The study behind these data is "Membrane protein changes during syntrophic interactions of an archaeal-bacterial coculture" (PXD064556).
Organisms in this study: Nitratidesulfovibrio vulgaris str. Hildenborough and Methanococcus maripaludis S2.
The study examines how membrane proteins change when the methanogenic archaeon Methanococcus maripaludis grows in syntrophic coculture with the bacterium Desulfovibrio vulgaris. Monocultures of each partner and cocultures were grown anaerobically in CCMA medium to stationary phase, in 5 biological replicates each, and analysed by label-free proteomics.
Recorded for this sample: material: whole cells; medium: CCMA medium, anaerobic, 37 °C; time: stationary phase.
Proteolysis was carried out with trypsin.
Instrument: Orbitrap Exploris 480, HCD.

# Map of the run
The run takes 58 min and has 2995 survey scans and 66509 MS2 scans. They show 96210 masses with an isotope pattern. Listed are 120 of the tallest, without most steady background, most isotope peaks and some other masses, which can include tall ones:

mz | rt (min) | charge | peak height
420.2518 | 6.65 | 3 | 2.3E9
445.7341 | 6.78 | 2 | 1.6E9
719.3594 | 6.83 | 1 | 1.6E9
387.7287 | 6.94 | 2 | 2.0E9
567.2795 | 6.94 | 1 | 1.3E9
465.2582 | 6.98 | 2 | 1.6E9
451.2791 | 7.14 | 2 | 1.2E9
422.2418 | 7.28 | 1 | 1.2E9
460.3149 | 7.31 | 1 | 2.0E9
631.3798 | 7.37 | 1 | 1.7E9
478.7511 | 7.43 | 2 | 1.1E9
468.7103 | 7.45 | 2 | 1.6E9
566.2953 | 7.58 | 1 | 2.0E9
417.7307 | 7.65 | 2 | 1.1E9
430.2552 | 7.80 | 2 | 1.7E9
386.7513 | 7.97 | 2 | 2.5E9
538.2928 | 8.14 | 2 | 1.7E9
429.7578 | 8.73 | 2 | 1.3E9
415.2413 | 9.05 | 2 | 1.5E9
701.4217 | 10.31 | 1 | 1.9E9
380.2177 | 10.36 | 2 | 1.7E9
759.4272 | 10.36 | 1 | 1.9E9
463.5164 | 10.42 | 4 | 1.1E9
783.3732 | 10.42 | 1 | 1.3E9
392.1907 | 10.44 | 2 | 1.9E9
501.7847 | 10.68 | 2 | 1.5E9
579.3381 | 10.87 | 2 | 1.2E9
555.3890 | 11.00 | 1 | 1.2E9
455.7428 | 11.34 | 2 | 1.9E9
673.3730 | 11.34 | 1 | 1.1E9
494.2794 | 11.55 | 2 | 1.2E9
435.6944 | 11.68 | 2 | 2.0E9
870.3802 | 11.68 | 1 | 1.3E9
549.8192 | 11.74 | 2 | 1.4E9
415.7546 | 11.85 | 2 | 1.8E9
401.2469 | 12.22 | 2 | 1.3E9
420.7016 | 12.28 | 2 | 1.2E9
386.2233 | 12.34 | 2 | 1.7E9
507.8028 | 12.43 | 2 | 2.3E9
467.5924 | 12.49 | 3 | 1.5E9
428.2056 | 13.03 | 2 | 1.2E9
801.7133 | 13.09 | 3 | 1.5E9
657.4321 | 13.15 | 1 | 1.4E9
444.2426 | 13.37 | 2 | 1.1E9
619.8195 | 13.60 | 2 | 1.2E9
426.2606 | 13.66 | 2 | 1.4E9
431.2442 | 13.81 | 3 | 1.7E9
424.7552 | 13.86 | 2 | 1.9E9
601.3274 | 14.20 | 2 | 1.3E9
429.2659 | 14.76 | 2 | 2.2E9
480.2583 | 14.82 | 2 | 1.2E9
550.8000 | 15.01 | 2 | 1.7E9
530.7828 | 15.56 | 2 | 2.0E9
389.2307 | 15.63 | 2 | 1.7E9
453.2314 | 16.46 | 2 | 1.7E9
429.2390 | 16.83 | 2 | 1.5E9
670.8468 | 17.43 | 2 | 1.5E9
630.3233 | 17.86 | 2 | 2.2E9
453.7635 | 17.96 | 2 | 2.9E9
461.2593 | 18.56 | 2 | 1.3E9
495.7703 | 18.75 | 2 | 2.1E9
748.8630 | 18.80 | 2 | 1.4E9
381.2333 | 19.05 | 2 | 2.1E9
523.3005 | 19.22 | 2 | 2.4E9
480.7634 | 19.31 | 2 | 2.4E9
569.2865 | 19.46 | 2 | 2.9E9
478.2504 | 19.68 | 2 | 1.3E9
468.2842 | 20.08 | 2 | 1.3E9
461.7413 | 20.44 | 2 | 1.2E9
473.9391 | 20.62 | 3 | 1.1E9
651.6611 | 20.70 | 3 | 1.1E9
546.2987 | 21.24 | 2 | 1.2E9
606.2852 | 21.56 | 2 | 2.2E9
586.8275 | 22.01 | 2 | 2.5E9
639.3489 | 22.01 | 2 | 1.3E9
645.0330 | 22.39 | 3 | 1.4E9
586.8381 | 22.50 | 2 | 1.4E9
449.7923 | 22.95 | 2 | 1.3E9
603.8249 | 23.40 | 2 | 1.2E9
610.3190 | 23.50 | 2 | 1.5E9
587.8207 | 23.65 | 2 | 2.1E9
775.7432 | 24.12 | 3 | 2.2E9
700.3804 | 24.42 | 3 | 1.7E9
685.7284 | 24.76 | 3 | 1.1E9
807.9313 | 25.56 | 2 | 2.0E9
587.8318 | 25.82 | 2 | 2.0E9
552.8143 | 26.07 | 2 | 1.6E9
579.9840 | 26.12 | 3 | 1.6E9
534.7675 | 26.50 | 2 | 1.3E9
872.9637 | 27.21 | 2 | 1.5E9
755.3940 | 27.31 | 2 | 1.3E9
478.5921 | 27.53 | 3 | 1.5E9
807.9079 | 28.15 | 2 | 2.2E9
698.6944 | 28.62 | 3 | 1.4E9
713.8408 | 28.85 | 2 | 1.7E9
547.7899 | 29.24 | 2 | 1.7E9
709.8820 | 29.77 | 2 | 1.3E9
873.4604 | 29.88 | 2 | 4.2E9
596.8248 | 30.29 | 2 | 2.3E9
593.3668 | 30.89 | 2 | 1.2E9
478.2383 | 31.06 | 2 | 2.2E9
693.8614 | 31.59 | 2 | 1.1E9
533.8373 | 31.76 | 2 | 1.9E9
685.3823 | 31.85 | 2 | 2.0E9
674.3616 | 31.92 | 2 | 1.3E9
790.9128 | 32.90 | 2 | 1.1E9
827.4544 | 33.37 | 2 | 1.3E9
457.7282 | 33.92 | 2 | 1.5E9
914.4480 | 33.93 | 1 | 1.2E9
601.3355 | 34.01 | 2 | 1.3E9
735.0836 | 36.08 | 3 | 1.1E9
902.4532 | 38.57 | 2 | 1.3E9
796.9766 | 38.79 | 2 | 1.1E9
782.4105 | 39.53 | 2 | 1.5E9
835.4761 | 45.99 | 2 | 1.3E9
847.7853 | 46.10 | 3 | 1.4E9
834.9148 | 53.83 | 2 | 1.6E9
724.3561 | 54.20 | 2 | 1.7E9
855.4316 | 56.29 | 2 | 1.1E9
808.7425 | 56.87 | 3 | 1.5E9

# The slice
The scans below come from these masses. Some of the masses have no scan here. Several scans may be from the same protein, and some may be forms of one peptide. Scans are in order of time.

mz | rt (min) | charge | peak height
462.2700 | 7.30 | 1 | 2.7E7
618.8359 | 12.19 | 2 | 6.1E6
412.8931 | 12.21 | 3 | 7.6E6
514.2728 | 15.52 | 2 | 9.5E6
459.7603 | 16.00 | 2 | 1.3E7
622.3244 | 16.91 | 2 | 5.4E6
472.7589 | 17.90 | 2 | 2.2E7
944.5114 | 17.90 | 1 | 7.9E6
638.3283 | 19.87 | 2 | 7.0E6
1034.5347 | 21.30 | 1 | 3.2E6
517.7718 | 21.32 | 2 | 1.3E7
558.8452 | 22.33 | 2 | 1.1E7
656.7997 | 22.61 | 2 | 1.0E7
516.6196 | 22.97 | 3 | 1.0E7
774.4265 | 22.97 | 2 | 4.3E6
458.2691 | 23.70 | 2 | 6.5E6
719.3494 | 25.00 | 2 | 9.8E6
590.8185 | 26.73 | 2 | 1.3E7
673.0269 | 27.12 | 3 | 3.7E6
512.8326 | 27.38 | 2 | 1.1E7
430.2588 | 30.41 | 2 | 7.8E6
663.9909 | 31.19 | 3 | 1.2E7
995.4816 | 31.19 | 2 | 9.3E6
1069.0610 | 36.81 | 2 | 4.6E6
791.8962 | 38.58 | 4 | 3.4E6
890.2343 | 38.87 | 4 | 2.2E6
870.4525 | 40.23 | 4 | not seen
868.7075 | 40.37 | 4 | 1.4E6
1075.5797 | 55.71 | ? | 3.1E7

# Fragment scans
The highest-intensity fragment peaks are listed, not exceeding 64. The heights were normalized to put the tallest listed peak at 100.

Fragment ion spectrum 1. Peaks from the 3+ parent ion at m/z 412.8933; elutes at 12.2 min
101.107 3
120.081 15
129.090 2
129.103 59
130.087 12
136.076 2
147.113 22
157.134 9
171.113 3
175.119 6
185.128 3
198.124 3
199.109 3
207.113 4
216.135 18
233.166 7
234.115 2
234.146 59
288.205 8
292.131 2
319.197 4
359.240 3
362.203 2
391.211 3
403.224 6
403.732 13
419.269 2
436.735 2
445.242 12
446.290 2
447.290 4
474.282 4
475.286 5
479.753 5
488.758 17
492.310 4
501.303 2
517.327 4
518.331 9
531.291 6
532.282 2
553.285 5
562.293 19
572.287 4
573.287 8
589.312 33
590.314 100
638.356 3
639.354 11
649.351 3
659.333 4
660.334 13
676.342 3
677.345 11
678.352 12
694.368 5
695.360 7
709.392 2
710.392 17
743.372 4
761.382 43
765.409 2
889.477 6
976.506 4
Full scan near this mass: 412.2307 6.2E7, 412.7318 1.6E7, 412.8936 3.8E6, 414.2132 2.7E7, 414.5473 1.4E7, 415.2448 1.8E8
Likeliest peptide: IFSKTENEIR (confidence 0.99)
Source protein: Carbamoyl phosphate synthase large chain (carB, Q6LYH8, Methanococcus maripaludis)
Assignments: 761.382 (y6); 562.293 (y9^2); 488.758 (y8^2); 120.081 (imm(F)); 660.334 (y5); 445.242 (y7^2); 288.205 (y2); 233.166 (a2); 531.291 (y4); 889.477 (y7); 175.119 (y1); 479.753 (y8-H2O^2); 553.285 (y9-H2O^2); 743.372 (y6-H2O); 976.506 (y8); 101.107 (imm(K))

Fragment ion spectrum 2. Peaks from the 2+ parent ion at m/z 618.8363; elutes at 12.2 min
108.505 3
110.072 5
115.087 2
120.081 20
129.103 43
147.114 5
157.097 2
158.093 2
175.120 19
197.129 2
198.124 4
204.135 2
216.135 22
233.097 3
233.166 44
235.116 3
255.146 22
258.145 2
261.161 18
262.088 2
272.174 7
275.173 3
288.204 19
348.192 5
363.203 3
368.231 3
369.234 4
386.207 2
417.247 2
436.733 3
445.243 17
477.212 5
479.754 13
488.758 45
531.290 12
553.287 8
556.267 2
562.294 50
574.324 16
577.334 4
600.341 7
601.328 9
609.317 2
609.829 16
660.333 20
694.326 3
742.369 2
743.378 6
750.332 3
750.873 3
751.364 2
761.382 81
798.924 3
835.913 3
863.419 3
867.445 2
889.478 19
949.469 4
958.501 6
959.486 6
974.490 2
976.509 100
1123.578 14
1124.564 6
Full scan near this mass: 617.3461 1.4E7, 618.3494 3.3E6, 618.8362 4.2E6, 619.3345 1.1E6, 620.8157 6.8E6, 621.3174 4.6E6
The same neutral mass as scan 1, at another charge and at about the same time. Shared peaks include that scan's y4, y5, y6, y7, y7^2, y8, y8^2 and y9^2.
Likeliest peptide: IFSKTENEIR (confidence 0.99)
Source protein: Carbamoyl phosphate synthase large chain (carB, Q6LYH8, Methanococcus maripaludis)
Assignments: 976.509 (y8); 761.382 (y6); 562.294 (y9^2); 488.758 (y8^2); 233.166 (a2); 216.135 (int SK); 120.081 (imm(F)); 660.333 (y5); 175.120 (y1); 889.478 (y7); 288.204 (y2); 261.161 (b2); 445.243 (y7^2); 609.829 (parent-H2O^2); 1123.578 (y9); 479.754 (y8-H2O^2); 531.290 (y4); 553.287 (y9-H2O^2); 959.486 (y8-NH3); 958.501 (y8-H2O); 348.192 (b3); 198.124 (int SK-H2O); 577.334 (b5); 949.469 (b8); 363.203 (int FSK); 436.733 (y7-NH3^2); 158.093 (y1-NH3); 417.247 (y3)

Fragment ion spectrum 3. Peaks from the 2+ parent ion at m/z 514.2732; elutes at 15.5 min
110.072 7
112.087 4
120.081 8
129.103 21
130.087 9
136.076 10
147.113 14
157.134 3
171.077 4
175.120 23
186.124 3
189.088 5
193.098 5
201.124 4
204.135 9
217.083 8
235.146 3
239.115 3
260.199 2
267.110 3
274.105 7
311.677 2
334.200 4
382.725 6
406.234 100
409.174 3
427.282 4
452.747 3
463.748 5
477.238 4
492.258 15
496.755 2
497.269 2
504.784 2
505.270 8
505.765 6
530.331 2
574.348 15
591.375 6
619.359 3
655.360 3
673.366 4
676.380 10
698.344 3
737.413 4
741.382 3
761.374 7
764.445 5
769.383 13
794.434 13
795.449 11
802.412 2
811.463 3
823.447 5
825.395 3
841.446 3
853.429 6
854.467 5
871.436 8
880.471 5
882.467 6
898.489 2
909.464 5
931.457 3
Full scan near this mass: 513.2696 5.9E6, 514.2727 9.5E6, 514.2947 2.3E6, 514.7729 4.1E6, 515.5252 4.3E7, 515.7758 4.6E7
Likeliest peptide: TDGYFIRR (confidence 0.99)
Source protein: Carbamoyl phosphate synthase large chain (carB, Q6LYH8, Methanococcus maripaludis)
Assignments: 406.234 (y6^2); 175.120 (y1); 574.348 (y4-NH3); 794.434 (y6-NH3); 136.076 (imm(Y)); 217.083 (b2); 120.081 (imm(F)); 505.270 (parent-H2O^2); 274.105 (b3); 853.429 (b7); 591.375 (y4); 189.088 (a2); 909.464 (y7-NH3); 463.748 (y7^2); 427.282 (y3-NH3); 112.087 (imm(R-NH3)); 737.413 (y5-NH3); 811.463 (y6)

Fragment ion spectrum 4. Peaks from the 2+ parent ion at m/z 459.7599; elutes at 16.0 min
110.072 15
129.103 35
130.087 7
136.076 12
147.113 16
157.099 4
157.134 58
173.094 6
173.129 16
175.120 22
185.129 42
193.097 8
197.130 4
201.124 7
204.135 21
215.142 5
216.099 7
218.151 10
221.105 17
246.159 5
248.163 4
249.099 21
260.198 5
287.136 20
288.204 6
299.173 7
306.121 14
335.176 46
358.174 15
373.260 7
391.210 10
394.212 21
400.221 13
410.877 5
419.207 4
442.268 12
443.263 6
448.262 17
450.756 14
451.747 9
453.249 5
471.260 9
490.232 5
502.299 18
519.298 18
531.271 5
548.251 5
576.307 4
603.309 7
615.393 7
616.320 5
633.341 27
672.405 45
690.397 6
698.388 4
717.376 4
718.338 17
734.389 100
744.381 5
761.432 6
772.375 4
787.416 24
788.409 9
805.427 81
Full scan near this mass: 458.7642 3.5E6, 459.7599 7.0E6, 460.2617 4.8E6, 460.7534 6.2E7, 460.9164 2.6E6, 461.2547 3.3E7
Likeliest peptide: IATNAIMGK (confidence 0.99)
Source protein: Carbamoyl phosphate synthase large chain (carB, Q6LYH8, Methanococcus maripaludis)
Assignments: 734.389 (y7); 805.427 (y8); 157.134 (a2); 335.176 (y3); 185.129 (b2); 129.103 (y1-H2O); 633.341 (y6); 787.416 (y8-H2O); 204.135 (y2); 394.212 (y8-H2O^2); 287.136 (int ATN); 519.298 (y5); 448.262 (y4); 147.113 (y1); 358.174 (int ATNA); 450.756 (parent-H2O^2); 400.221 (b4); 471.260 (b5); 216.099 (int TN); 130.087 (y1-NH3); 299.173 (int NAI); 443.263 (a5); 173.094 (int AT); 616.320 (y6-NH3); 453.249 (b5-H2O)

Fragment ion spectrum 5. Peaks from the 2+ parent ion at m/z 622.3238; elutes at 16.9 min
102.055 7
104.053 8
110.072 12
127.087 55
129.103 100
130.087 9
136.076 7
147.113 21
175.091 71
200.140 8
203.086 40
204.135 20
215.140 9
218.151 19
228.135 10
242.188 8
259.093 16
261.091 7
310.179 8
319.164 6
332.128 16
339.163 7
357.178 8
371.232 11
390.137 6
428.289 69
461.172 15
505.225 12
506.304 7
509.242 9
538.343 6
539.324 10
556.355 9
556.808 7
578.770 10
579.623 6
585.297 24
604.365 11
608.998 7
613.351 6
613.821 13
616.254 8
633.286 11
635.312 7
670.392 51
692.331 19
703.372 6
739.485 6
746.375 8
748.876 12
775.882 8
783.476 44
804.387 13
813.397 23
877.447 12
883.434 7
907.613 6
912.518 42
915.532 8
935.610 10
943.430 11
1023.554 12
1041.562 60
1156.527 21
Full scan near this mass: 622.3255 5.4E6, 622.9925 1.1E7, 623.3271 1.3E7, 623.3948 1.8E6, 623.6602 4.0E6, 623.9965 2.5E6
Likeliest peptide: AMEEINQPIAK (confidence 0.99)
Source protein: Carbamoyl phosphate synthase large chain (carB, Q6LYH8, Methanococcus maripaludis)
Assignments: 129.103 (y1-H2O); 175.091 (a2); 428.289 (y4); 1041.562 (y9); 670.392 (y6); 783.476 (y7); 912.518 (y8); 203.086 (b2); 147.113 (y1); 218.151 (y2); 259.093 (int EE); 332.128 (b3); 461.172 (b4); 1023.554 (y9-H2O); 539.324 (y5-NH3); 228.135 (int IN); 130.087 (y1-NH3); 104.053 (imm(M)); 200.140 (y2-H2O); 357.178 (int EIN); 102.055 (imm(E)); 261.091 (int ME); 390.137 (int MEE)
Probably mixed in: IKEINLGTDHIQGEDGK (3+), giving 204.135 (y2); 242.188 (b2); 319.164 (y3); 371.232 (b3); 505.225 (y5); 633.286 (y6); 746.375 (y7); 883.434 (y8); 1156.527 (y11)

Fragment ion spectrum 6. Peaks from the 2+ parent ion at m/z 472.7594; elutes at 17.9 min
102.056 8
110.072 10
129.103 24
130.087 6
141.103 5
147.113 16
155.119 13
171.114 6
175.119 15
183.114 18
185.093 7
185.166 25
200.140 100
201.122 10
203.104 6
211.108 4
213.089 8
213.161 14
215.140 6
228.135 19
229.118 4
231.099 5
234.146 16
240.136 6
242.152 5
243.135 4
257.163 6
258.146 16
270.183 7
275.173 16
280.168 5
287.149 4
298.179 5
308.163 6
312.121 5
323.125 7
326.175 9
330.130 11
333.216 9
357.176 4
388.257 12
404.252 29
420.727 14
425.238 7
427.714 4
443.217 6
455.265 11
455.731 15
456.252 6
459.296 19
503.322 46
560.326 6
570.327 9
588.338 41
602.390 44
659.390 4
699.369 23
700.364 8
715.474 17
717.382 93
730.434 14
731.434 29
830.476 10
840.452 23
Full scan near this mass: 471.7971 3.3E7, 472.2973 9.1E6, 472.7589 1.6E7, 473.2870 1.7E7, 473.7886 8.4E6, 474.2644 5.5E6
Likeliest peptide: NLEEALQK (confidence 0.99)
Source protein: Carbamoyl phosphate synthase large chain (carB, Q6LYH8, Methanococcus maripaludis)
Assignments: 200.140 (a2); 717.382 (y6); 588.338 (y5); 129.103 (y1-H2O); 699.369 (y6-H2O); 228.135 (b2); 459.296 (y4); 147.113 (y1); 258.146 (y2-NH3); 275.173 (y2); 388.257 (y3); 330.130 (int EEA); 830.476 (y7); 570.327 (y5-H2O); 102.056 (imm(E)); 257.163 (y2-H2O); 443.217 (int LEEA); 130.087 (y1-NH3); 215.140 (int LE-CO); 312.121 (int EEA-H2O); 242.152 (int LQ); 211.108 (b2-NH3); 243.135 (int LE); 357.176 (b3)

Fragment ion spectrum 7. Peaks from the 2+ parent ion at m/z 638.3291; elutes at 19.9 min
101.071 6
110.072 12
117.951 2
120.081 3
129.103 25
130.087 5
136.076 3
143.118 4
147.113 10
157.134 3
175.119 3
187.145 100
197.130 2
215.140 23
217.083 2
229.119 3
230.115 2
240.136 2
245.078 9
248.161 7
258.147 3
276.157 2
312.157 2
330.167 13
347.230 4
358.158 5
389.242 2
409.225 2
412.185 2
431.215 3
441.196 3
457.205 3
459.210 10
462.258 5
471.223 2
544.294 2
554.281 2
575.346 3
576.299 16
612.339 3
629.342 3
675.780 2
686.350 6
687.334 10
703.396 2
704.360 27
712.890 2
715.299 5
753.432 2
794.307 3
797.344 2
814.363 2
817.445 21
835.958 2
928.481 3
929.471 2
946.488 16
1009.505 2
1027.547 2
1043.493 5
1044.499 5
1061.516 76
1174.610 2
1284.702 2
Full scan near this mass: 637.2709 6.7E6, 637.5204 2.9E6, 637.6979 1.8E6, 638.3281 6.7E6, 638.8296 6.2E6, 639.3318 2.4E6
Likeliest peptide: TLDEIQNDVTK (confidence 0.99)
Source protein: Carbamoyl phosphate synthase large chain (carB, Q6LYH8, Methanococcus maripaludis)
Assignments: 187.145 (a2); 1061.516 (y9); 704.360 (y6); 129.103 (y1-H2O); 215.140 (b2); 817.445 (y7); 576.299 (y5); 946.488 (y8); 330.167 (b3); 687.334 (y6-NH3); 459.210 (b4); 147.113 (y1); 245.078 (int DE); 248.161 (y2); 101.071 (imm(Q)); 686.350 (y6-H2O); 130.087 (y1-NH3); 462.258 (y4); 347.230 (y3); 441.196 (b4-H2O); 229.119 (int LD); 431.215 (a4); 457.205 (int QNDV); 928.481 (y8-H2O); 217.083 (int DE-CO); 1174.610 (y10); 471.223 (int IQND); 312.157 (b3-H2O); 409.225 (y7^2); 554.281 (b5-H2O); 197.130 (b2-H2O)

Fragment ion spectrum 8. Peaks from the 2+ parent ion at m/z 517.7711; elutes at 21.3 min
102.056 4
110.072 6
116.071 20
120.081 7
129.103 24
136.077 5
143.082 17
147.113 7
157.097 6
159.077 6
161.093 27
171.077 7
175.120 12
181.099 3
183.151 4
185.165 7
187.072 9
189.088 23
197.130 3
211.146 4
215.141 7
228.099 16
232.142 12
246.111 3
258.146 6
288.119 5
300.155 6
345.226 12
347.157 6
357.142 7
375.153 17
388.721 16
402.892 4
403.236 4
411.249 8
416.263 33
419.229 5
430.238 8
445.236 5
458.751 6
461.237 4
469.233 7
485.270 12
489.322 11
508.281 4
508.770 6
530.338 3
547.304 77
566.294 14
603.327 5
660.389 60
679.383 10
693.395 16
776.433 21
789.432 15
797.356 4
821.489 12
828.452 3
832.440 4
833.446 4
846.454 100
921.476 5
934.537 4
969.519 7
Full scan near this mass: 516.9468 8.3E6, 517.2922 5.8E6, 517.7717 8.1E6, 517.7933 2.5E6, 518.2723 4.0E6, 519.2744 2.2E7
Likeliest peptide: STGEIMAIGR (confidence 0.99)
Source protein: Carbamoyl phosphate synthase large chain (carB, Q6LYH8, Methanococcus maripaludis)
Assignments: 846.454 (y8); 547.304 (y5); 660.389 (y6); 416.263 (y4); 161.093 (a2); 189.088 (b2); 375.153 (b4); 228.099 (b3-H2O); 789.432 (y7); 232.142 (y2); 175.120 (y1); 345.226 (y3); 187.072 (int GE); 357.142 (b4-H2O); 171.077 (b2-H2O); 508.770 (parent-H2O^2); 159.077 (int TG); 300.155 (int GEI); 347.157 (a4); 288.119 (int TGE); 102.056 (imm(E)); 246.111 (b3)
Probably mixed in: VGTPLFSNAK (2+), giving 147.113 (y1); 157.097 (b2); 258.146 (b3); 419.229 (y4); 566.294 (y5); 679.383 (y6); 776.433 (y7)

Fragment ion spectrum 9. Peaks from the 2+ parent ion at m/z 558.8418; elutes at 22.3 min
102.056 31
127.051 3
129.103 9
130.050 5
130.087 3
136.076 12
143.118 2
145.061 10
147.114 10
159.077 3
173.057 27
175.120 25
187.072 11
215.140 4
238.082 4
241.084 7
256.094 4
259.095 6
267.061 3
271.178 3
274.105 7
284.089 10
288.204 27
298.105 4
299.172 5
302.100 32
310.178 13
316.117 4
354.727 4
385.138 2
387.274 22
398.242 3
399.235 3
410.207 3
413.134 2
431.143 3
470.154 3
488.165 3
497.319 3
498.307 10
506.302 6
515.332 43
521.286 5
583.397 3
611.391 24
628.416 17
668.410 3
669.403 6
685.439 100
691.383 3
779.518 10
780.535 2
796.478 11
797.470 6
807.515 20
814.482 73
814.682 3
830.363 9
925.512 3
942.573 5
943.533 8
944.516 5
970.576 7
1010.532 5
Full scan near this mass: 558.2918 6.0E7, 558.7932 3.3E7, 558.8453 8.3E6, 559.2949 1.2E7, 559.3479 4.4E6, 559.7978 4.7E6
Likeliest peptide: RLEVIPVYK (confidence 0.90)
Source protein: Carbamoyl phosphate synthase large chain (carB, Q6LYH8, Methanococcus maripaludis)
Assignments: 102.056 (imm(E)); 611.391 (b5); 807.515 (b7); 310.178 (y2); 136.076 (imm(Y)); 779.518 (a7); 147.114 (y1); 498.307 (b4); 129.103 (y1-H2O); 970.576 (b8); 506.302 (y4); 942.573 (y8-H2O); 354.727 (b6^2); 130.087 (y1-NH3); 583.397 (a5); 399.235 (b3)
Probably mixed in: DGEEGLQVIR (2+), giving 173.057 (b2); 175.120 (y1); 288.204 (y2); 302.100 (b3); 387.274 (y3); 431.143 (b4); 488.165 (b5); 515.332 (y4); 628.416 (y5); 685.439 (y6); 814.482 (y7); 943.533 (y8)

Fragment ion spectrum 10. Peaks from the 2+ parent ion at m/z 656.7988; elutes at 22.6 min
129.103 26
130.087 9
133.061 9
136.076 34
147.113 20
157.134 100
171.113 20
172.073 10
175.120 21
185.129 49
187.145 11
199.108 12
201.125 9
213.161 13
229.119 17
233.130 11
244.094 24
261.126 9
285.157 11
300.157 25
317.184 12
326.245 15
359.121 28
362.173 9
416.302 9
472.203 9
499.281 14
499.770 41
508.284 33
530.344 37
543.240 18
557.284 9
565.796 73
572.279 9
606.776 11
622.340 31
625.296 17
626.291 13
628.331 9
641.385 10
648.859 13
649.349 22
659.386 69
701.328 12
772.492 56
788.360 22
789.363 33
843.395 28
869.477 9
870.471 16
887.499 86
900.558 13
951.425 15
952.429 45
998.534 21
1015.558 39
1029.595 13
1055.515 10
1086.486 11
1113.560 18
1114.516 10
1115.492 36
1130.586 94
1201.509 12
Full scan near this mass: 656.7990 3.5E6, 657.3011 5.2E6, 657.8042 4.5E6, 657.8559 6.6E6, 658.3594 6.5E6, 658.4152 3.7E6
Likeliest peptide: TPYYYSAYER (confidence 0.90)
Source protein: Carbamoyl phosphate synthase large chain (carB, Q6LYH8, Methanococcus maripaludis)
Assignments: 136.076 (imm(Y)); 788.360 (y6); 175.120 (y1); 171.113 (a2); 625.296 (y5); 951.425 (y7); 199.108 (b2); 362.173 (b3)

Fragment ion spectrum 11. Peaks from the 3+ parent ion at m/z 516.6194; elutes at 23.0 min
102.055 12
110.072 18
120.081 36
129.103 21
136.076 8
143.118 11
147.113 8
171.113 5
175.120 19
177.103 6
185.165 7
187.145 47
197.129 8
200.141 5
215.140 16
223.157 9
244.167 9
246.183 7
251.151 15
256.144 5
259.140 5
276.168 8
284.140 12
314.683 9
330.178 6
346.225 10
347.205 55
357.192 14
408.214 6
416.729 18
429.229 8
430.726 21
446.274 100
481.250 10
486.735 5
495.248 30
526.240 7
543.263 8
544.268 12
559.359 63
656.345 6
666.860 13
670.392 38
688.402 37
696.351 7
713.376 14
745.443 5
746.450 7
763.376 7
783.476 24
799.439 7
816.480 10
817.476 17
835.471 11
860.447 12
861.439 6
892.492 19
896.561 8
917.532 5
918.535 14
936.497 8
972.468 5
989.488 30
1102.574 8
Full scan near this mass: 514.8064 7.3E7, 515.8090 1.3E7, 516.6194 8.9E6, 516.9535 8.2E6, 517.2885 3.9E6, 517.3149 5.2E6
Likeliest peptide: KYHNLGFEIVATR (confidence 0.99)
Source protein: Carbamoyl phosphate synthase large chain (carB, Q6LYH8, Methanococcus maripaludis)
Assignments: 446.274 (y4); 559.359 (y5); 347.205 (y3); 670.392 (y6-H2O); 688.402 (y6); 120.081 (imm(F)); 495.248 (b8^2); 989.488 (b8); 430.726 (b7^2); 892.492 (y8); 175.120 (y1); 110.072 (imm(H)); 357.192 (b6^2); 713.376 (b6); 860.447 (b7); 102.055 (imm(E)); 835.471 (y7); 143.118 (int LG-CO); 276.168 (y2); 1102.574 (b9); 136.076 (imm(Y)); 429.229 (b3); 696.351 (b6-NH3); 526.240 (b4-NH3); 330.178 (y3-NH3); 171.113 (int LG); 972.468 (b8-NH3); 259.140 (y2-NH3); 486.735 (b8-NH3^2)

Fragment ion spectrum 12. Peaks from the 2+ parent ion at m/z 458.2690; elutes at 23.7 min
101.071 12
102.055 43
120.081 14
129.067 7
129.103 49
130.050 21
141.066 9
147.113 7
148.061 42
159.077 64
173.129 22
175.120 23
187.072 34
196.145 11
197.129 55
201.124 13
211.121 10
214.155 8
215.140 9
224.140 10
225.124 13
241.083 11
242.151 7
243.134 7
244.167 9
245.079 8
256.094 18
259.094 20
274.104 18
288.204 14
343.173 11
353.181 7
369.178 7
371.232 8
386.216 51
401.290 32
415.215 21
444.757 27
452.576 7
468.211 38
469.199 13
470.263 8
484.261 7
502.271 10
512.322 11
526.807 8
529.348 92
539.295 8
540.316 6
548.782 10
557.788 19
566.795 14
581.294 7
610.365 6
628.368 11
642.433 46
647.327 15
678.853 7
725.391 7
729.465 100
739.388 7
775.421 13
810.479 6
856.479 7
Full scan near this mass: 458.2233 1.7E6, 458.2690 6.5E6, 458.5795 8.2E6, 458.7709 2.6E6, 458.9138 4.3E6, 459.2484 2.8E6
Likeliest peptide: DASLQIIR (confidence 0.99)
Source protein: Carbamoyl phosphate synthase large chain (carB, Q6LYH8, Methanococcus maripaludis)
Assignments: 729.465 (y6); 529.348 (y4); 159.077 (a2); 642.433 (y5); 187.072 (b2); 401.290 (y3); 175.120 (y1); 274.104 (b3); 256.094 (b3-H2O); 288.204 (y2); 101.071 (imm(Q)); 512.322 (y4-NH3); 369.178 (b4-H2O)

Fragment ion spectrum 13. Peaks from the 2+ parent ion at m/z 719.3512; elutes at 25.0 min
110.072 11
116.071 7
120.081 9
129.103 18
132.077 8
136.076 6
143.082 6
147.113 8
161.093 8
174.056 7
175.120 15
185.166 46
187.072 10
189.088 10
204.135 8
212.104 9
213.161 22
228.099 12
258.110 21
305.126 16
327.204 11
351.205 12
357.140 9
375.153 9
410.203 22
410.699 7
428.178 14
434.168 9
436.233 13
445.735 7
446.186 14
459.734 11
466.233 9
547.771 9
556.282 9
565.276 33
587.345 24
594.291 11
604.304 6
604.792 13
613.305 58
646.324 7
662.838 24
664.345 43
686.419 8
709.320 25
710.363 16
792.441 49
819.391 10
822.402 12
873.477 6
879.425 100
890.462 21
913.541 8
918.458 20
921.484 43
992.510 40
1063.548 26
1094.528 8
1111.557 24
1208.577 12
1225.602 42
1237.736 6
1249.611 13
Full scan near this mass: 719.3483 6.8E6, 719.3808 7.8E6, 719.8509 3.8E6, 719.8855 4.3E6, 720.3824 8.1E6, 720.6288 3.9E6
Likeliest peptide: STGEAIGIDQDFGK (confidence 0.99)
Source protein: Carbamoyl phosphate synthase large chain (carB, Q6LYH8, Methanococcus maripaludis)
Assignments: 879.425 (y8); 992.510 (y9); 1063.548 (y10); 709.320 (y6); 258.110 (int GEA); 129.103 (y1-H2O); 428.178 (b5-H2O); 446.186 (b5); 1249.611 (y12); 351.205 (y3); 228.099 (b3-H2O); 822.402 (y7); 594.291 (y5); 189.088 (b2); 466.233 (y4); 357.140 (b4-H2O); 375.153 (b4); 120.081 (imm(F)); 161.093 (a2); 147.113 (y1); 204.135 (y2)

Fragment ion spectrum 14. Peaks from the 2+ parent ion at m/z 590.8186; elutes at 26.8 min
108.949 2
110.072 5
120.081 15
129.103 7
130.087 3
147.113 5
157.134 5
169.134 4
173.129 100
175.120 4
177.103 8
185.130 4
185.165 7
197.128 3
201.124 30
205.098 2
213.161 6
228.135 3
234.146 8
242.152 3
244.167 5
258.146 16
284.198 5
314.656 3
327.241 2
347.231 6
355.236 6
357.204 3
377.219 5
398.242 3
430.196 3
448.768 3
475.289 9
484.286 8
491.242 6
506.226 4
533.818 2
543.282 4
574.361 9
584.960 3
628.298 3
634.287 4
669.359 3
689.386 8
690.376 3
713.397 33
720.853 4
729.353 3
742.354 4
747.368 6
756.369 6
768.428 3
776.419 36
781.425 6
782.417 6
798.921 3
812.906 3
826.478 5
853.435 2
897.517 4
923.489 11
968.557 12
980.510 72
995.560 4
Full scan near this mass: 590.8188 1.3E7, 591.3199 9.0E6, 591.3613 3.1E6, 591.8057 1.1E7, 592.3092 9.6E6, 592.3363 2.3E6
Likeliest peptide: SLGFSDVQISK (confidence 0.99)
Source protein: Carbamoyl phosphate synthase large chain (carB, Q6LYH8, Methanococcus maripaludis)
Assignments: 173.129 (a2); 980.510 (y9); 776.419 (y7); 201.124 (b2); 258.146 (b3); 120.081 (imm(F)); 923.489 (y8); 475.289 (y4); 574.361 (y5); 689.386 (y6); 234.146 (y2); 177.103 (int GF-CO); 129.103 (y1-H2O); 347.231 (y3); 147.113 (y1); 430.196 (int SDVQ); 228.135 (int VQ); 130.087 (y1-NH3); 242.152 (int QI); 205.098 (int GF)
Probably mixed in: ALNLVDGVPGPK (2+), giving 185.130 (b2); 244.167 (y2); 398.242 (y4); 669.359 (y7); 768.428 (y8); 995.560 (y10)

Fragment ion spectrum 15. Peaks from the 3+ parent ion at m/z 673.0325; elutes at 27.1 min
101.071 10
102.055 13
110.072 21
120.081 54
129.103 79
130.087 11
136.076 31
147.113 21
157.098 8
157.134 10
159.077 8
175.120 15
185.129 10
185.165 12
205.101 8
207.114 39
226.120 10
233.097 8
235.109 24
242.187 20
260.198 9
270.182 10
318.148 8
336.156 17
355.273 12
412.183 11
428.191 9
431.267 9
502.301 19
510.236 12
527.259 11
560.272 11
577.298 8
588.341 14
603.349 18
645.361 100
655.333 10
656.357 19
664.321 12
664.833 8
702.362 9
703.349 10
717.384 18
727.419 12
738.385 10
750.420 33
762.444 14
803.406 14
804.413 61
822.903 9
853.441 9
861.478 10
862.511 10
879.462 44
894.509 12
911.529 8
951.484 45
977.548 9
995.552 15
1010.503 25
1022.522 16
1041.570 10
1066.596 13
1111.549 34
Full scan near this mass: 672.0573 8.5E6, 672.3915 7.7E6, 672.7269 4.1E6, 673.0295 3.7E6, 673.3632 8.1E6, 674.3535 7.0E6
Likeliest peptide: LKIPQADGATAFSEEQALK (confidence 0.99)
Source protein: Carbamoyl phosphate synthase large chain (carB, Q6LYH8, Methanococcus maripaludis)
Assignments: 129.103 (y1-H2O); 804.413 (y7); 120.081 (imm(F)); 951.484 (y8); 147.113 (y1); 242.187 (b2); 717.384 (y6); 1022.522 (y9); 995.552 (b10); 588.341 (y5); 1066.596 (b11); 102.055 (imm(E)); 355.273 (b3); 894.509 (b9); 412.183 (int PQAD); 130.087 (y1-NH3); 101.071 (imm(Q)); 260.198 (y2); 977.548 (b10-H2O); 822.903 (y16-H2O^2)

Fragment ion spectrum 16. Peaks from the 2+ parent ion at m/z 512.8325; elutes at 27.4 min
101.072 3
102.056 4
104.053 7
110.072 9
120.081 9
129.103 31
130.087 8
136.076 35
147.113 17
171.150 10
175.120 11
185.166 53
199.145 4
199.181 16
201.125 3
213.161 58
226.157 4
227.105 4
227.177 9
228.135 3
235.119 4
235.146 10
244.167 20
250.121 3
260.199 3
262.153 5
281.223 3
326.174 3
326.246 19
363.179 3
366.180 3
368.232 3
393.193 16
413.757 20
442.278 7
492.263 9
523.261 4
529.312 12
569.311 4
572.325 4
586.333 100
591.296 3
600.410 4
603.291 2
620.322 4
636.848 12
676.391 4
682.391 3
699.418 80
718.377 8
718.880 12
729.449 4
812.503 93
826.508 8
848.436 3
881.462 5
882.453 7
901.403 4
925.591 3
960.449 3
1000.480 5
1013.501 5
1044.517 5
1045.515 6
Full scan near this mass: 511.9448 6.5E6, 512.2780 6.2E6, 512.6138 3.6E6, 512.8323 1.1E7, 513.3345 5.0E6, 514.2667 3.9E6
Likeliest peptide: VIILGSGPIR (confidence 0.99)
Source protein: Carbamoyl phosphate synthase large chain (carB, Q6LYH8, Methanococcus maripaludis)
Assignments: 586.333 (y6); 812.503 (y8); 699.418 (y7); 213.161 (b2); 185.166 (a2); 326.246 (b3); 199.181 (int II-CO); 529.312 (y5); 175.120 (y1); 227.177 (int II); 442.278 (y4); 569.311 (y6-NH3); 925.591 (y9); 682.391 (y7-NH3); 368.232 (y3-NH3)

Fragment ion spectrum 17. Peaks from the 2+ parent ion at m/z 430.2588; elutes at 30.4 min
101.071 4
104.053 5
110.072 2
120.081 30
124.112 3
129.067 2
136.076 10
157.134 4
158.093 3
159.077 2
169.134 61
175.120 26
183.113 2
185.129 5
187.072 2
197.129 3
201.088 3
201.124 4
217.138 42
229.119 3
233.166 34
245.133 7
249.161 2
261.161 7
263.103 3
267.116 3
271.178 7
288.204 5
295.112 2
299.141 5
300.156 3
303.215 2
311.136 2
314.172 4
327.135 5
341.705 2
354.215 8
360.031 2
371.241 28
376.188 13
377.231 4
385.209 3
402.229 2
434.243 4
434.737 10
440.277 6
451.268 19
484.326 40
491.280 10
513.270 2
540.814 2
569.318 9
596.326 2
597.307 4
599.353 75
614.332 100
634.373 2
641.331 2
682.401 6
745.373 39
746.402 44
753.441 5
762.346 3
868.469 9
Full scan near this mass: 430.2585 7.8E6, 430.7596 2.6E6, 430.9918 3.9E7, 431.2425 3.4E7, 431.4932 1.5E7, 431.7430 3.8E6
Likeliest peptide: LFDIPVR (confidence 0.90)
Source protein: Carbamoyl phosphate synthase large chain (carB, Q6LYH8, Methanococcus maripaludis)
Assignments: 599.353 (y5); 484.326 (y4); 233.166 (a2); 120.081 (imm(F)); 371.241 (y3); 175.120 (y1); 376.188 (b3); 354.215 (y3-NH3); 261.161 (b2); 158.093 (y1-NH3)
Probably mixed in: LAEAQQVLDALEHKR (4+), giving 185.129 (b2); 303.215 (y2); 314.172 (b3); 385.209 (b4); 440.277 (y3); 513.270 (b5); 569.318 (y4); 641.331 (b6); 682.401 (y5); 753.441 (y6); 868.469 (y7)

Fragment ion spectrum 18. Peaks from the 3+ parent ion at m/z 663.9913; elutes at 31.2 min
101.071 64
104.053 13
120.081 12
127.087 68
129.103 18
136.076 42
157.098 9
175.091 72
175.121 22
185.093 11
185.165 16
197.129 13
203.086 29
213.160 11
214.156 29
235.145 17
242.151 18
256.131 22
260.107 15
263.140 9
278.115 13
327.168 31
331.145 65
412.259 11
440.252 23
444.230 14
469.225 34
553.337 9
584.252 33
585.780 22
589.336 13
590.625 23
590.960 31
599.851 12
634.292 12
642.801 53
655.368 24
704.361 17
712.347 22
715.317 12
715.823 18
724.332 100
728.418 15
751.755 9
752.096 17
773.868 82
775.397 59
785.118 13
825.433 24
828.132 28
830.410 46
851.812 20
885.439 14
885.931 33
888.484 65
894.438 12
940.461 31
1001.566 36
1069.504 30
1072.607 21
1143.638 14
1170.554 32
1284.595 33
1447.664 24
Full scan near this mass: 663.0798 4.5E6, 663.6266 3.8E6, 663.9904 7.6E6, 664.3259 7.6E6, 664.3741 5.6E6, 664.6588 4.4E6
Likeliest peptide: AMQIVYNTEDLKDYMR (confidence 0.99)
Source protein: Carbamoyl phosphate synthase large chain (carB, Q6LYH8, Methanococcus maripaludis)
Assignments: 724.332 (y11^2); 773.868 (y12^2); 175.091 (a2); 331.145 (b3); 101.071 (imm(Q)); 642.801 (y10^2); 830.410 (y13^2); 136.076 (imm(Y)); 469.225 (y3); 1284.595 (y10); 885.931 (y14-NH3^2); 584.252 (y4); 1170.554 (y9); 940.461 (y7); 1069.504 (y8); 203.086 (b2); 214.156 (int QI-CO); 825.433 (y6); 1447.664 (y11); 175.121 (y1); 712.347 (y5); 585.780 (y9^2); 715.823 (y11-NH3^2); 242.151 (int QI); 235.145 (int VY-CO); 185.165 (int IV-CO); 260.107 (int MQ); 885.439 (y14-H2O^2); 444.230 (b4); 104.053 (imm(M)); 278.115 (int YN); 634.292 (y10-NH3^2); 894.438 (y14^2); 213.160 (int IV); 263.140 (int VY)
Probably mixed in: SPAALLADSDLVR (2+), giving 185.093 (b2); 256.131 (b3); 327.168 (b4); 440.252 (b5); 553.337 (b6); 589.336 (y5); 704.361 (y6); 775.397 (y7); 888.484 (y8); 1001.566 (y9); 1072.607 (y10); 1143.638 (y11)

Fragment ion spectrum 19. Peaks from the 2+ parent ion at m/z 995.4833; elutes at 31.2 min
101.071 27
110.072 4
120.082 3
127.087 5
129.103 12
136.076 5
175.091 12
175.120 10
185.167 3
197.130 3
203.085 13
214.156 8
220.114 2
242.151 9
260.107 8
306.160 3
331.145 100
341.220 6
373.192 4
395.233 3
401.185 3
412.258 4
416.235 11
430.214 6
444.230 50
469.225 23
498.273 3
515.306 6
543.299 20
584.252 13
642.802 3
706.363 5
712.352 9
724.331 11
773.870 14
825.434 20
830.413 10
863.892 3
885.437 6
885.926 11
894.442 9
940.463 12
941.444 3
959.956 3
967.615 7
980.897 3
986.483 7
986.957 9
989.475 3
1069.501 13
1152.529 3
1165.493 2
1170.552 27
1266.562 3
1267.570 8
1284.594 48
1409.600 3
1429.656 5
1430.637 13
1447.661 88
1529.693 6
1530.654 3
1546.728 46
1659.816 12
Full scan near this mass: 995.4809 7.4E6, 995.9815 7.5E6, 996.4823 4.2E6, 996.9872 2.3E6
The same neutral mass as scan 18, in a different charge state and at about the same time. The peaks in common include scan 18's y9, y10, y10^2, y11, y11^2, y12^2, y13^2 and y14^2.
Likeliest peptide: AMQIVYNTEDLKDYMR (confidence 0.99)
Source protein: Carbamoyl phosphate synthase large chain (carB, Q6LYH8, Methanococcus maripaludis)
Assignments: 331.145 (b3); 1447.661 (y11); 444.230 (b4); 1284.594 (y10); 1546.728 (y12); 1170.552 (y9); 101.071 (imm(Q)); 469.225 (y3); 543.299 (b5); 825.434 (y6); 773.870 (y12^2); 1069.501 (y8); 584.252 (y4); 203.085 (b2); 1430.637 (y11-NH3); 175.091 (a2); 940.463 (y7); 1659.816 (y13); 724.331 (y11^2); 416.235 (a4); 885.926 (y14-NH3^2); 175.120 (y1); 830.413 (y13^2); 242.151 (int QI); 894.442 (y14^2); 986.957 (parent-NH3^2); 712.352 (y5); 1267.570 (y10-NH3); 214.156 (int QI-CO); 260.107 (int MQ); 986.483 (parent-H2O^2); 1529.693 (y12-NH3); 885.437 (y14-H2O^2); 515.306 (a5); 341.220 (int QIV); 136.076 (imm(Y)); 706.363 (b6); 1429.656 (y11-H2O); 373.192 (int MQI); 642.802 (y10^2); 959.956 (y15^2); 306.160 (y2); 1152.529 (y9-H2O)

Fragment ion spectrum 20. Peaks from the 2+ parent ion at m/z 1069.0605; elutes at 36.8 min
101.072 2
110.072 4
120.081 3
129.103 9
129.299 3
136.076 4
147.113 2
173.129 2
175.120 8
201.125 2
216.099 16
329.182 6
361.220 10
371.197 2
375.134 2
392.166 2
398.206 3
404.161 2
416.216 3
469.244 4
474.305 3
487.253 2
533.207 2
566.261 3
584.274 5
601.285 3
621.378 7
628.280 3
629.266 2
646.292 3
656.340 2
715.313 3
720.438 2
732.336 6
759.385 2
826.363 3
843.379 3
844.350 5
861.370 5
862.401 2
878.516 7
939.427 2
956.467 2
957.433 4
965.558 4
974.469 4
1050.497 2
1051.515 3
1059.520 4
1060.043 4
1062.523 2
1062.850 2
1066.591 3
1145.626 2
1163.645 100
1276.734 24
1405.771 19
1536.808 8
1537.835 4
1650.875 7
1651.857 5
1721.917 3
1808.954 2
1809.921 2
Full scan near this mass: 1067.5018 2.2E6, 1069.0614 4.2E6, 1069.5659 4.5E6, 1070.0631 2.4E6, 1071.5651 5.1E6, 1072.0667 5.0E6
Likeliest peptide: SQLSANMELPTSGTVFISVR (confidence 0.99)
Source protein: Carbamoyl phosphate synthase large chain (carB, Q6LYH8, Methanococcus maripaludis)
Assignments: 1163.645 (y11); 1276.734 (y12); 1405.771 (y13); 216.099 (b2); 361.220 (y3); 1536.808 (y14); 175.120 (y1); 621.378 (y5); 1650.875 (y15); 878.516 (y8); 732.336 (b7); 329.182 (b3); 844.350 (b8-NH3); 861.370 (b8); 584.274 (b6-NH3); 469.244 (b5-H2O); 974.469 (b9); 957.433 (b9-NH3); 965.558 (y9); 1060.043 (parent-H2O^2); 120.081 (imm(F)); 715.313 (b7-NH3); 843.379 (b8-H2O); 398.206 (b4-H2O); 1721.917 (y16); 416.216 (b4); 474.305 (y4); 1066.591 (y10); 1145.626 (y11-H2O); 956.467 (b9-H2O); 201.125 (int LS); 1808.954 (y17); 404.161 (int SANM); 101.072 (imm(Q)); 173.129 (int LS-CO); 375.134 (int NME); 720.438 (y6); 487.253 (b5)

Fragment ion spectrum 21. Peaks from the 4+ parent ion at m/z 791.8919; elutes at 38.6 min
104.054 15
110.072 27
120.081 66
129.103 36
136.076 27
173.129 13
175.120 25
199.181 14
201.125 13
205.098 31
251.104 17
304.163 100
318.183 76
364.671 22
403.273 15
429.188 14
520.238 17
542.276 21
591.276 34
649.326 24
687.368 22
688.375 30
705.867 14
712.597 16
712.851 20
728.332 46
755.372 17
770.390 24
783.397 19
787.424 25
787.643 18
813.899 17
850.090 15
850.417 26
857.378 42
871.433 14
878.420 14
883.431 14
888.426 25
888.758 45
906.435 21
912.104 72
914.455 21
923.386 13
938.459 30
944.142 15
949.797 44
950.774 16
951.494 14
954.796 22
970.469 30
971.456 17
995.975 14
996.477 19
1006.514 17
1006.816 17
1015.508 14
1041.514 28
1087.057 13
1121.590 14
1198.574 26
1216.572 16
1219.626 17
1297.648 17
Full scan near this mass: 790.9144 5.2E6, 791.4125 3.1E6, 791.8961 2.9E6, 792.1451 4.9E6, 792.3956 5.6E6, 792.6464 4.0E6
Likeliest peptide: FGIIADGKDKEYSNSEIVDILEHATDER (confidence 0.50); FGLIADGKDKEYSNSEIVDILEHATDER (confidence 0.50)
Source protein: Carbamoyl phosphate synthase large chain (carB, Q6LYH8, Methanococcus maripaludis)
Assignments (top candidate): 304.163 (y2); 318.183 (b3); 912.104 (y24^3); 120.081 (imm(F)); 728.332 (y6); 888.758 (y23^3+i); 949.797 (y25^3); 857.378 (y7); 591.276 (y5); 205.098 (b2); 970.469 (y8); 1041.514 (b19^2); 110.072 (imm(H)); 136.076 (imm(Y)); 1198.574 (y10); 850.417 (y22^3+i); 888.426 (y23^3); 175.120 (y1); 649.326 (y11^2); 770.390 (y13^2); 364.671 (y6^2); 542.276 (y9^2); 712.851 (b13^2); 996.477 (y17^2+i); 787.643 (parent-NH3^4); 1297.648 (y11); 251.104 (int YS); 813.899 (y14^2); 520.238 (y4); 712.597 (y25^4); 850.090 (y22^3); 705.867 (y12^2); 995.975 (y17^2); 429.188 (y7^2)

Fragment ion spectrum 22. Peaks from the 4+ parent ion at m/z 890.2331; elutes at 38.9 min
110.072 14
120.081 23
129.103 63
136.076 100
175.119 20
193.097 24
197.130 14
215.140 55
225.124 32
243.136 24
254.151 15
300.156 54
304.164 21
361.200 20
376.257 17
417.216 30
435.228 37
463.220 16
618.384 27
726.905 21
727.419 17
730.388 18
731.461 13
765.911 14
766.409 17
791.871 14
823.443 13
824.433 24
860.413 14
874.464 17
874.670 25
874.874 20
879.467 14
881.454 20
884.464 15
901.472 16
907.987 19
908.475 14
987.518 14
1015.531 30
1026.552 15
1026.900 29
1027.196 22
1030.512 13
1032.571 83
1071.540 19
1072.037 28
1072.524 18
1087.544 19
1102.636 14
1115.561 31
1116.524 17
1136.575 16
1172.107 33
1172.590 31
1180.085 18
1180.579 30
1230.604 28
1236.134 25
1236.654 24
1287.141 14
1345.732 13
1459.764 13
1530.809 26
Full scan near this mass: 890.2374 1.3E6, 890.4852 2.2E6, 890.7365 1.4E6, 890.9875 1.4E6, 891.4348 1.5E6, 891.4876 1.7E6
Likeliest peptide: ELGYPAIVRPAFTLGGTGGGIANNEEELIEITKK (confidence 0.90)
Source protein: Carbamoyl phosphate synthase large chain (carB, Q6LYH8, Methanococcus maripaludis)
Assignments: 136.076 (imm(Y)); 1032.571 (y30^3); 129.103 (y1-H2O); 215.140 (a2); 300.156 (b3); 435.228 (a4); 225.124 (b2-H2O); 1015.531 (y20^2); 417.216 (int PAFT); 618.384 (y5); 1530.809 (y13); 243.136 (b2); 120.081 (imm(F)); 907.987 (y17^2); 730.388 (y12^2); 766.409 (y13^2+i); 376.257 (y3); 463.220 (b4); 1102.636 (y9); 765.911 (y13^2); 879.467 (y16^2); 1459.764 (y12); 1345.732 (y11); 731.461 (y6)

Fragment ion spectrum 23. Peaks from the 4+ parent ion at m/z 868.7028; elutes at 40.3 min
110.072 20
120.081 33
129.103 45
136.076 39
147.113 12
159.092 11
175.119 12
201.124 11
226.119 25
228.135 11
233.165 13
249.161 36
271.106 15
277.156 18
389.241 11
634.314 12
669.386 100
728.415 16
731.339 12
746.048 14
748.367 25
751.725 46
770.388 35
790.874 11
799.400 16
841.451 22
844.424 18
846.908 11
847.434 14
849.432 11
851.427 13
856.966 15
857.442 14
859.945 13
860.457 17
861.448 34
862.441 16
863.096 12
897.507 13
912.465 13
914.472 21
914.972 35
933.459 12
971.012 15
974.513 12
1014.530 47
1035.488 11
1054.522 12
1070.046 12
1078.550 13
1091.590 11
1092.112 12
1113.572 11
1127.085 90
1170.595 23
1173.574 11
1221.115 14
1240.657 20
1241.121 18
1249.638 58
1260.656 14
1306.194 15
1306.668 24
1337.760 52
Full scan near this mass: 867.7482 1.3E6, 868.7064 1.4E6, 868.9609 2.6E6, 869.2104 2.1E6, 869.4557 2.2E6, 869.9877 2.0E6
Likeliest peptide: LYNSGVNILGTSPQSIDLAEDRDQFIHVLEK (confidence 0.99)
Source protein: Carbamoyl phosphate synthase large chain (carB, Q6LYH8, Methanococcus maripaludis)
Assignments: 1127.085 (y19^2); 1249.638 (y22^2); 1014.530 (y17^2); 751.725 (y19^3); 129.103 (y1-H2O); 136.076 (imm(Y)); 249.161 (a2); 914.972 (y15^2+i); 861.448 (b8); 120.081 (imm(F)); 748.367 (b7); 226.119 (int PQ); 1170.595 (y20^2); 914.472 (y15^2); 110.072 (imm(H)); 844.424 (b8-NH3); 1241.121 (y22-NH3^2); 277.156 (b2); 971.012 (y16^2); 856.966 (y14^2); 1306.194 (y23^2); 1221.115 (y21^2); 1078.550 (y18^2); 1070.046 (y18-NH3^2); 147.113 (y1); 634.314 (b6); 731.339 (b7-NH3); 228.135 (int NI); 389.241 (y3); 201.124 (int SI)

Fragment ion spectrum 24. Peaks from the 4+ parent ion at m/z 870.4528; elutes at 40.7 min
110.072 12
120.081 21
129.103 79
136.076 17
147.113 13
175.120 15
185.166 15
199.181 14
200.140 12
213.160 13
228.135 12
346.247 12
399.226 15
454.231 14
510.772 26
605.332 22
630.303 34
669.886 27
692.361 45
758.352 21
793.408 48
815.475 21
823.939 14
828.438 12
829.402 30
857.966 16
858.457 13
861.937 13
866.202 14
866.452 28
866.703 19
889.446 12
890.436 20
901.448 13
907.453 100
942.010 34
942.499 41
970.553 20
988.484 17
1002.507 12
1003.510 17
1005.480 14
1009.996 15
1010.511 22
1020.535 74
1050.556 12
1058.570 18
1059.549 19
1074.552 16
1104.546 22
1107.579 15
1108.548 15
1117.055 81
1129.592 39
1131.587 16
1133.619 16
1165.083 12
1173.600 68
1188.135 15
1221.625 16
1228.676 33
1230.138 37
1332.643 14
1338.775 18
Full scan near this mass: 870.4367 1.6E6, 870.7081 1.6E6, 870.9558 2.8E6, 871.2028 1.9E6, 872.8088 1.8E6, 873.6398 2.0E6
Likeliest peptide: KISESMQNSVLDLMQKGEVDLIINTSSGDKAK (confidence 0.50); KISESMQNSVLDLMQKGEVDLLINTSSGDKAK (confidence 0.50)
Source protein: Carbamoyl phosphate synthase large chain (carB, Q6LYH8, Methanococcus maripaludis)
Assignments (top candidate): 907.453 (y9); 1117.055 (b20^2); 129.103 (y1-H2O); 1020.535 (y10); 1173.600 (b21^2); 793.408 (y8); 692.361 (y7); 1230.138 (b22^2); 866.452 (parent-NH3^4+i); 510.772 (y10^2); 1104.546 (b10); 605.332 (y6); 890.436 (y9-NH3); 866.703 (parent-NH3^4+2i); 1059.549 (b19^2); 1003.510 (y10-NH3); 1131.587 (y21^2); 1133.619 (y11); 1221.625 (b22-NH3^2); 1009.996 (b18^2); 185.166 (int VL-CO); 1188.135 (y22^2); 1108.548 (b20-NH3^2); 823.939 (y16^2); 454.231 (y9^2); 1332.643 (b12); 866.202 (parent-NH3^4); 1005.480 (b9); 213.160 (int VL); 147.113 (y1); 1165.083 (b21-NH3^2); 228.135 (int IN); 200.140 (y2-H2O); 889.446 (y9-H2O); 346.247 (y3)

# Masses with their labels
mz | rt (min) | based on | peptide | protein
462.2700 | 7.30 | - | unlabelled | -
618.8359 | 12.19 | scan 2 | IFSKTENEIR | carB
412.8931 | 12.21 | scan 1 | IFSKTENEIR | carB
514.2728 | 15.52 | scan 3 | TDGYFIRR | carB
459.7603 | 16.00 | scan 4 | IATNAIMGK | carB
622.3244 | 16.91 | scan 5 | AMEEINQPIAK | carB
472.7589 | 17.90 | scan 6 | NLEEALQK | carB
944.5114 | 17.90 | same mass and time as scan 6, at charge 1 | NLEEALQK | carB
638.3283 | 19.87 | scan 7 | TLDEIQNDVTK | carB
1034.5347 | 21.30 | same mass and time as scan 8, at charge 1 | STGEIMAIGR | carB
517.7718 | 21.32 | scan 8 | STGEIMAIGR | carB
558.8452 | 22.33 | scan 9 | RLEVIPVYK | carB
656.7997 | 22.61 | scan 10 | TPYYYSAYER | carB
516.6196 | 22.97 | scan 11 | KYHNLGFEIVATR | carB
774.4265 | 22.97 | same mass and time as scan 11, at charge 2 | KYHNLGFEIVATR | carB
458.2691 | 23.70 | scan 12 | DASLQIIR | carB
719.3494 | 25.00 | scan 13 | STGEAIGIDQDFGK | carB
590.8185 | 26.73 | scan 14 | SLGFSDVQISK | carB
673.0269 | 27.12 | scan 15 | LKIPQADGATAFSEEQALK | carB
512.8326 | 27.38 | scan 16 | VIILGSGPIR | carB
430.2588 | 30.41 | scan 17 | LFDIPVR | carB
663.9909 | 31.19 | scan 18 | AMQIVYNTEDLKDYMR | carB
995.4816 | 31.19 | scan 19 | AMQIVYNTEDLKDYMR | carB
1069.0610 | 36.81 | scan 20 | SQLSANMELPTSGTVFISVR | carB
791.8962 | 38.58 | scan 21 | FGIIADGKDKEYSNSEIVDILEHATDER (I or L uncertain) | carB
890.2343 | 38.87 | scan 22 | ELGYPAIVRPAFTLGGTGGGIANNEEELIEITKK | carB
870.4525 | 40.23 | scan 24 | KISESMQNSVLDLMQKGEVDLIINTSSGDKAK (I or L uncertain) | carB
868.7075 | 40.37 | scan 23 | LYNSGVNILGTSPQSIDLAEDRDQFIHVLEK | carB
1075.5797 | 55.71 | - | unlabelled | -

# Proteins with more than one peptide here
- Scans 1, 2, 3, 4, 5, 6, 7, 8, 9, 10, 11, 12, 13, 14, 15, 16, 17, 18, 19, 20, 21, 22, 23 and 24: 22 peptides of Carbamoyl phosphate synthase large chain (carB, Q6LYH8, Methanococcus maripaludis). These scans cover residues 134-144, 160-193, 265-272, 329-339, 377-394, 404-431, 494-514, 519-527, 540-549, 566-575, 662-711, 732-747, 872-880, 921-934, 939-958, 971-983, 991-997 and 1001-1040 of its 1081 residues.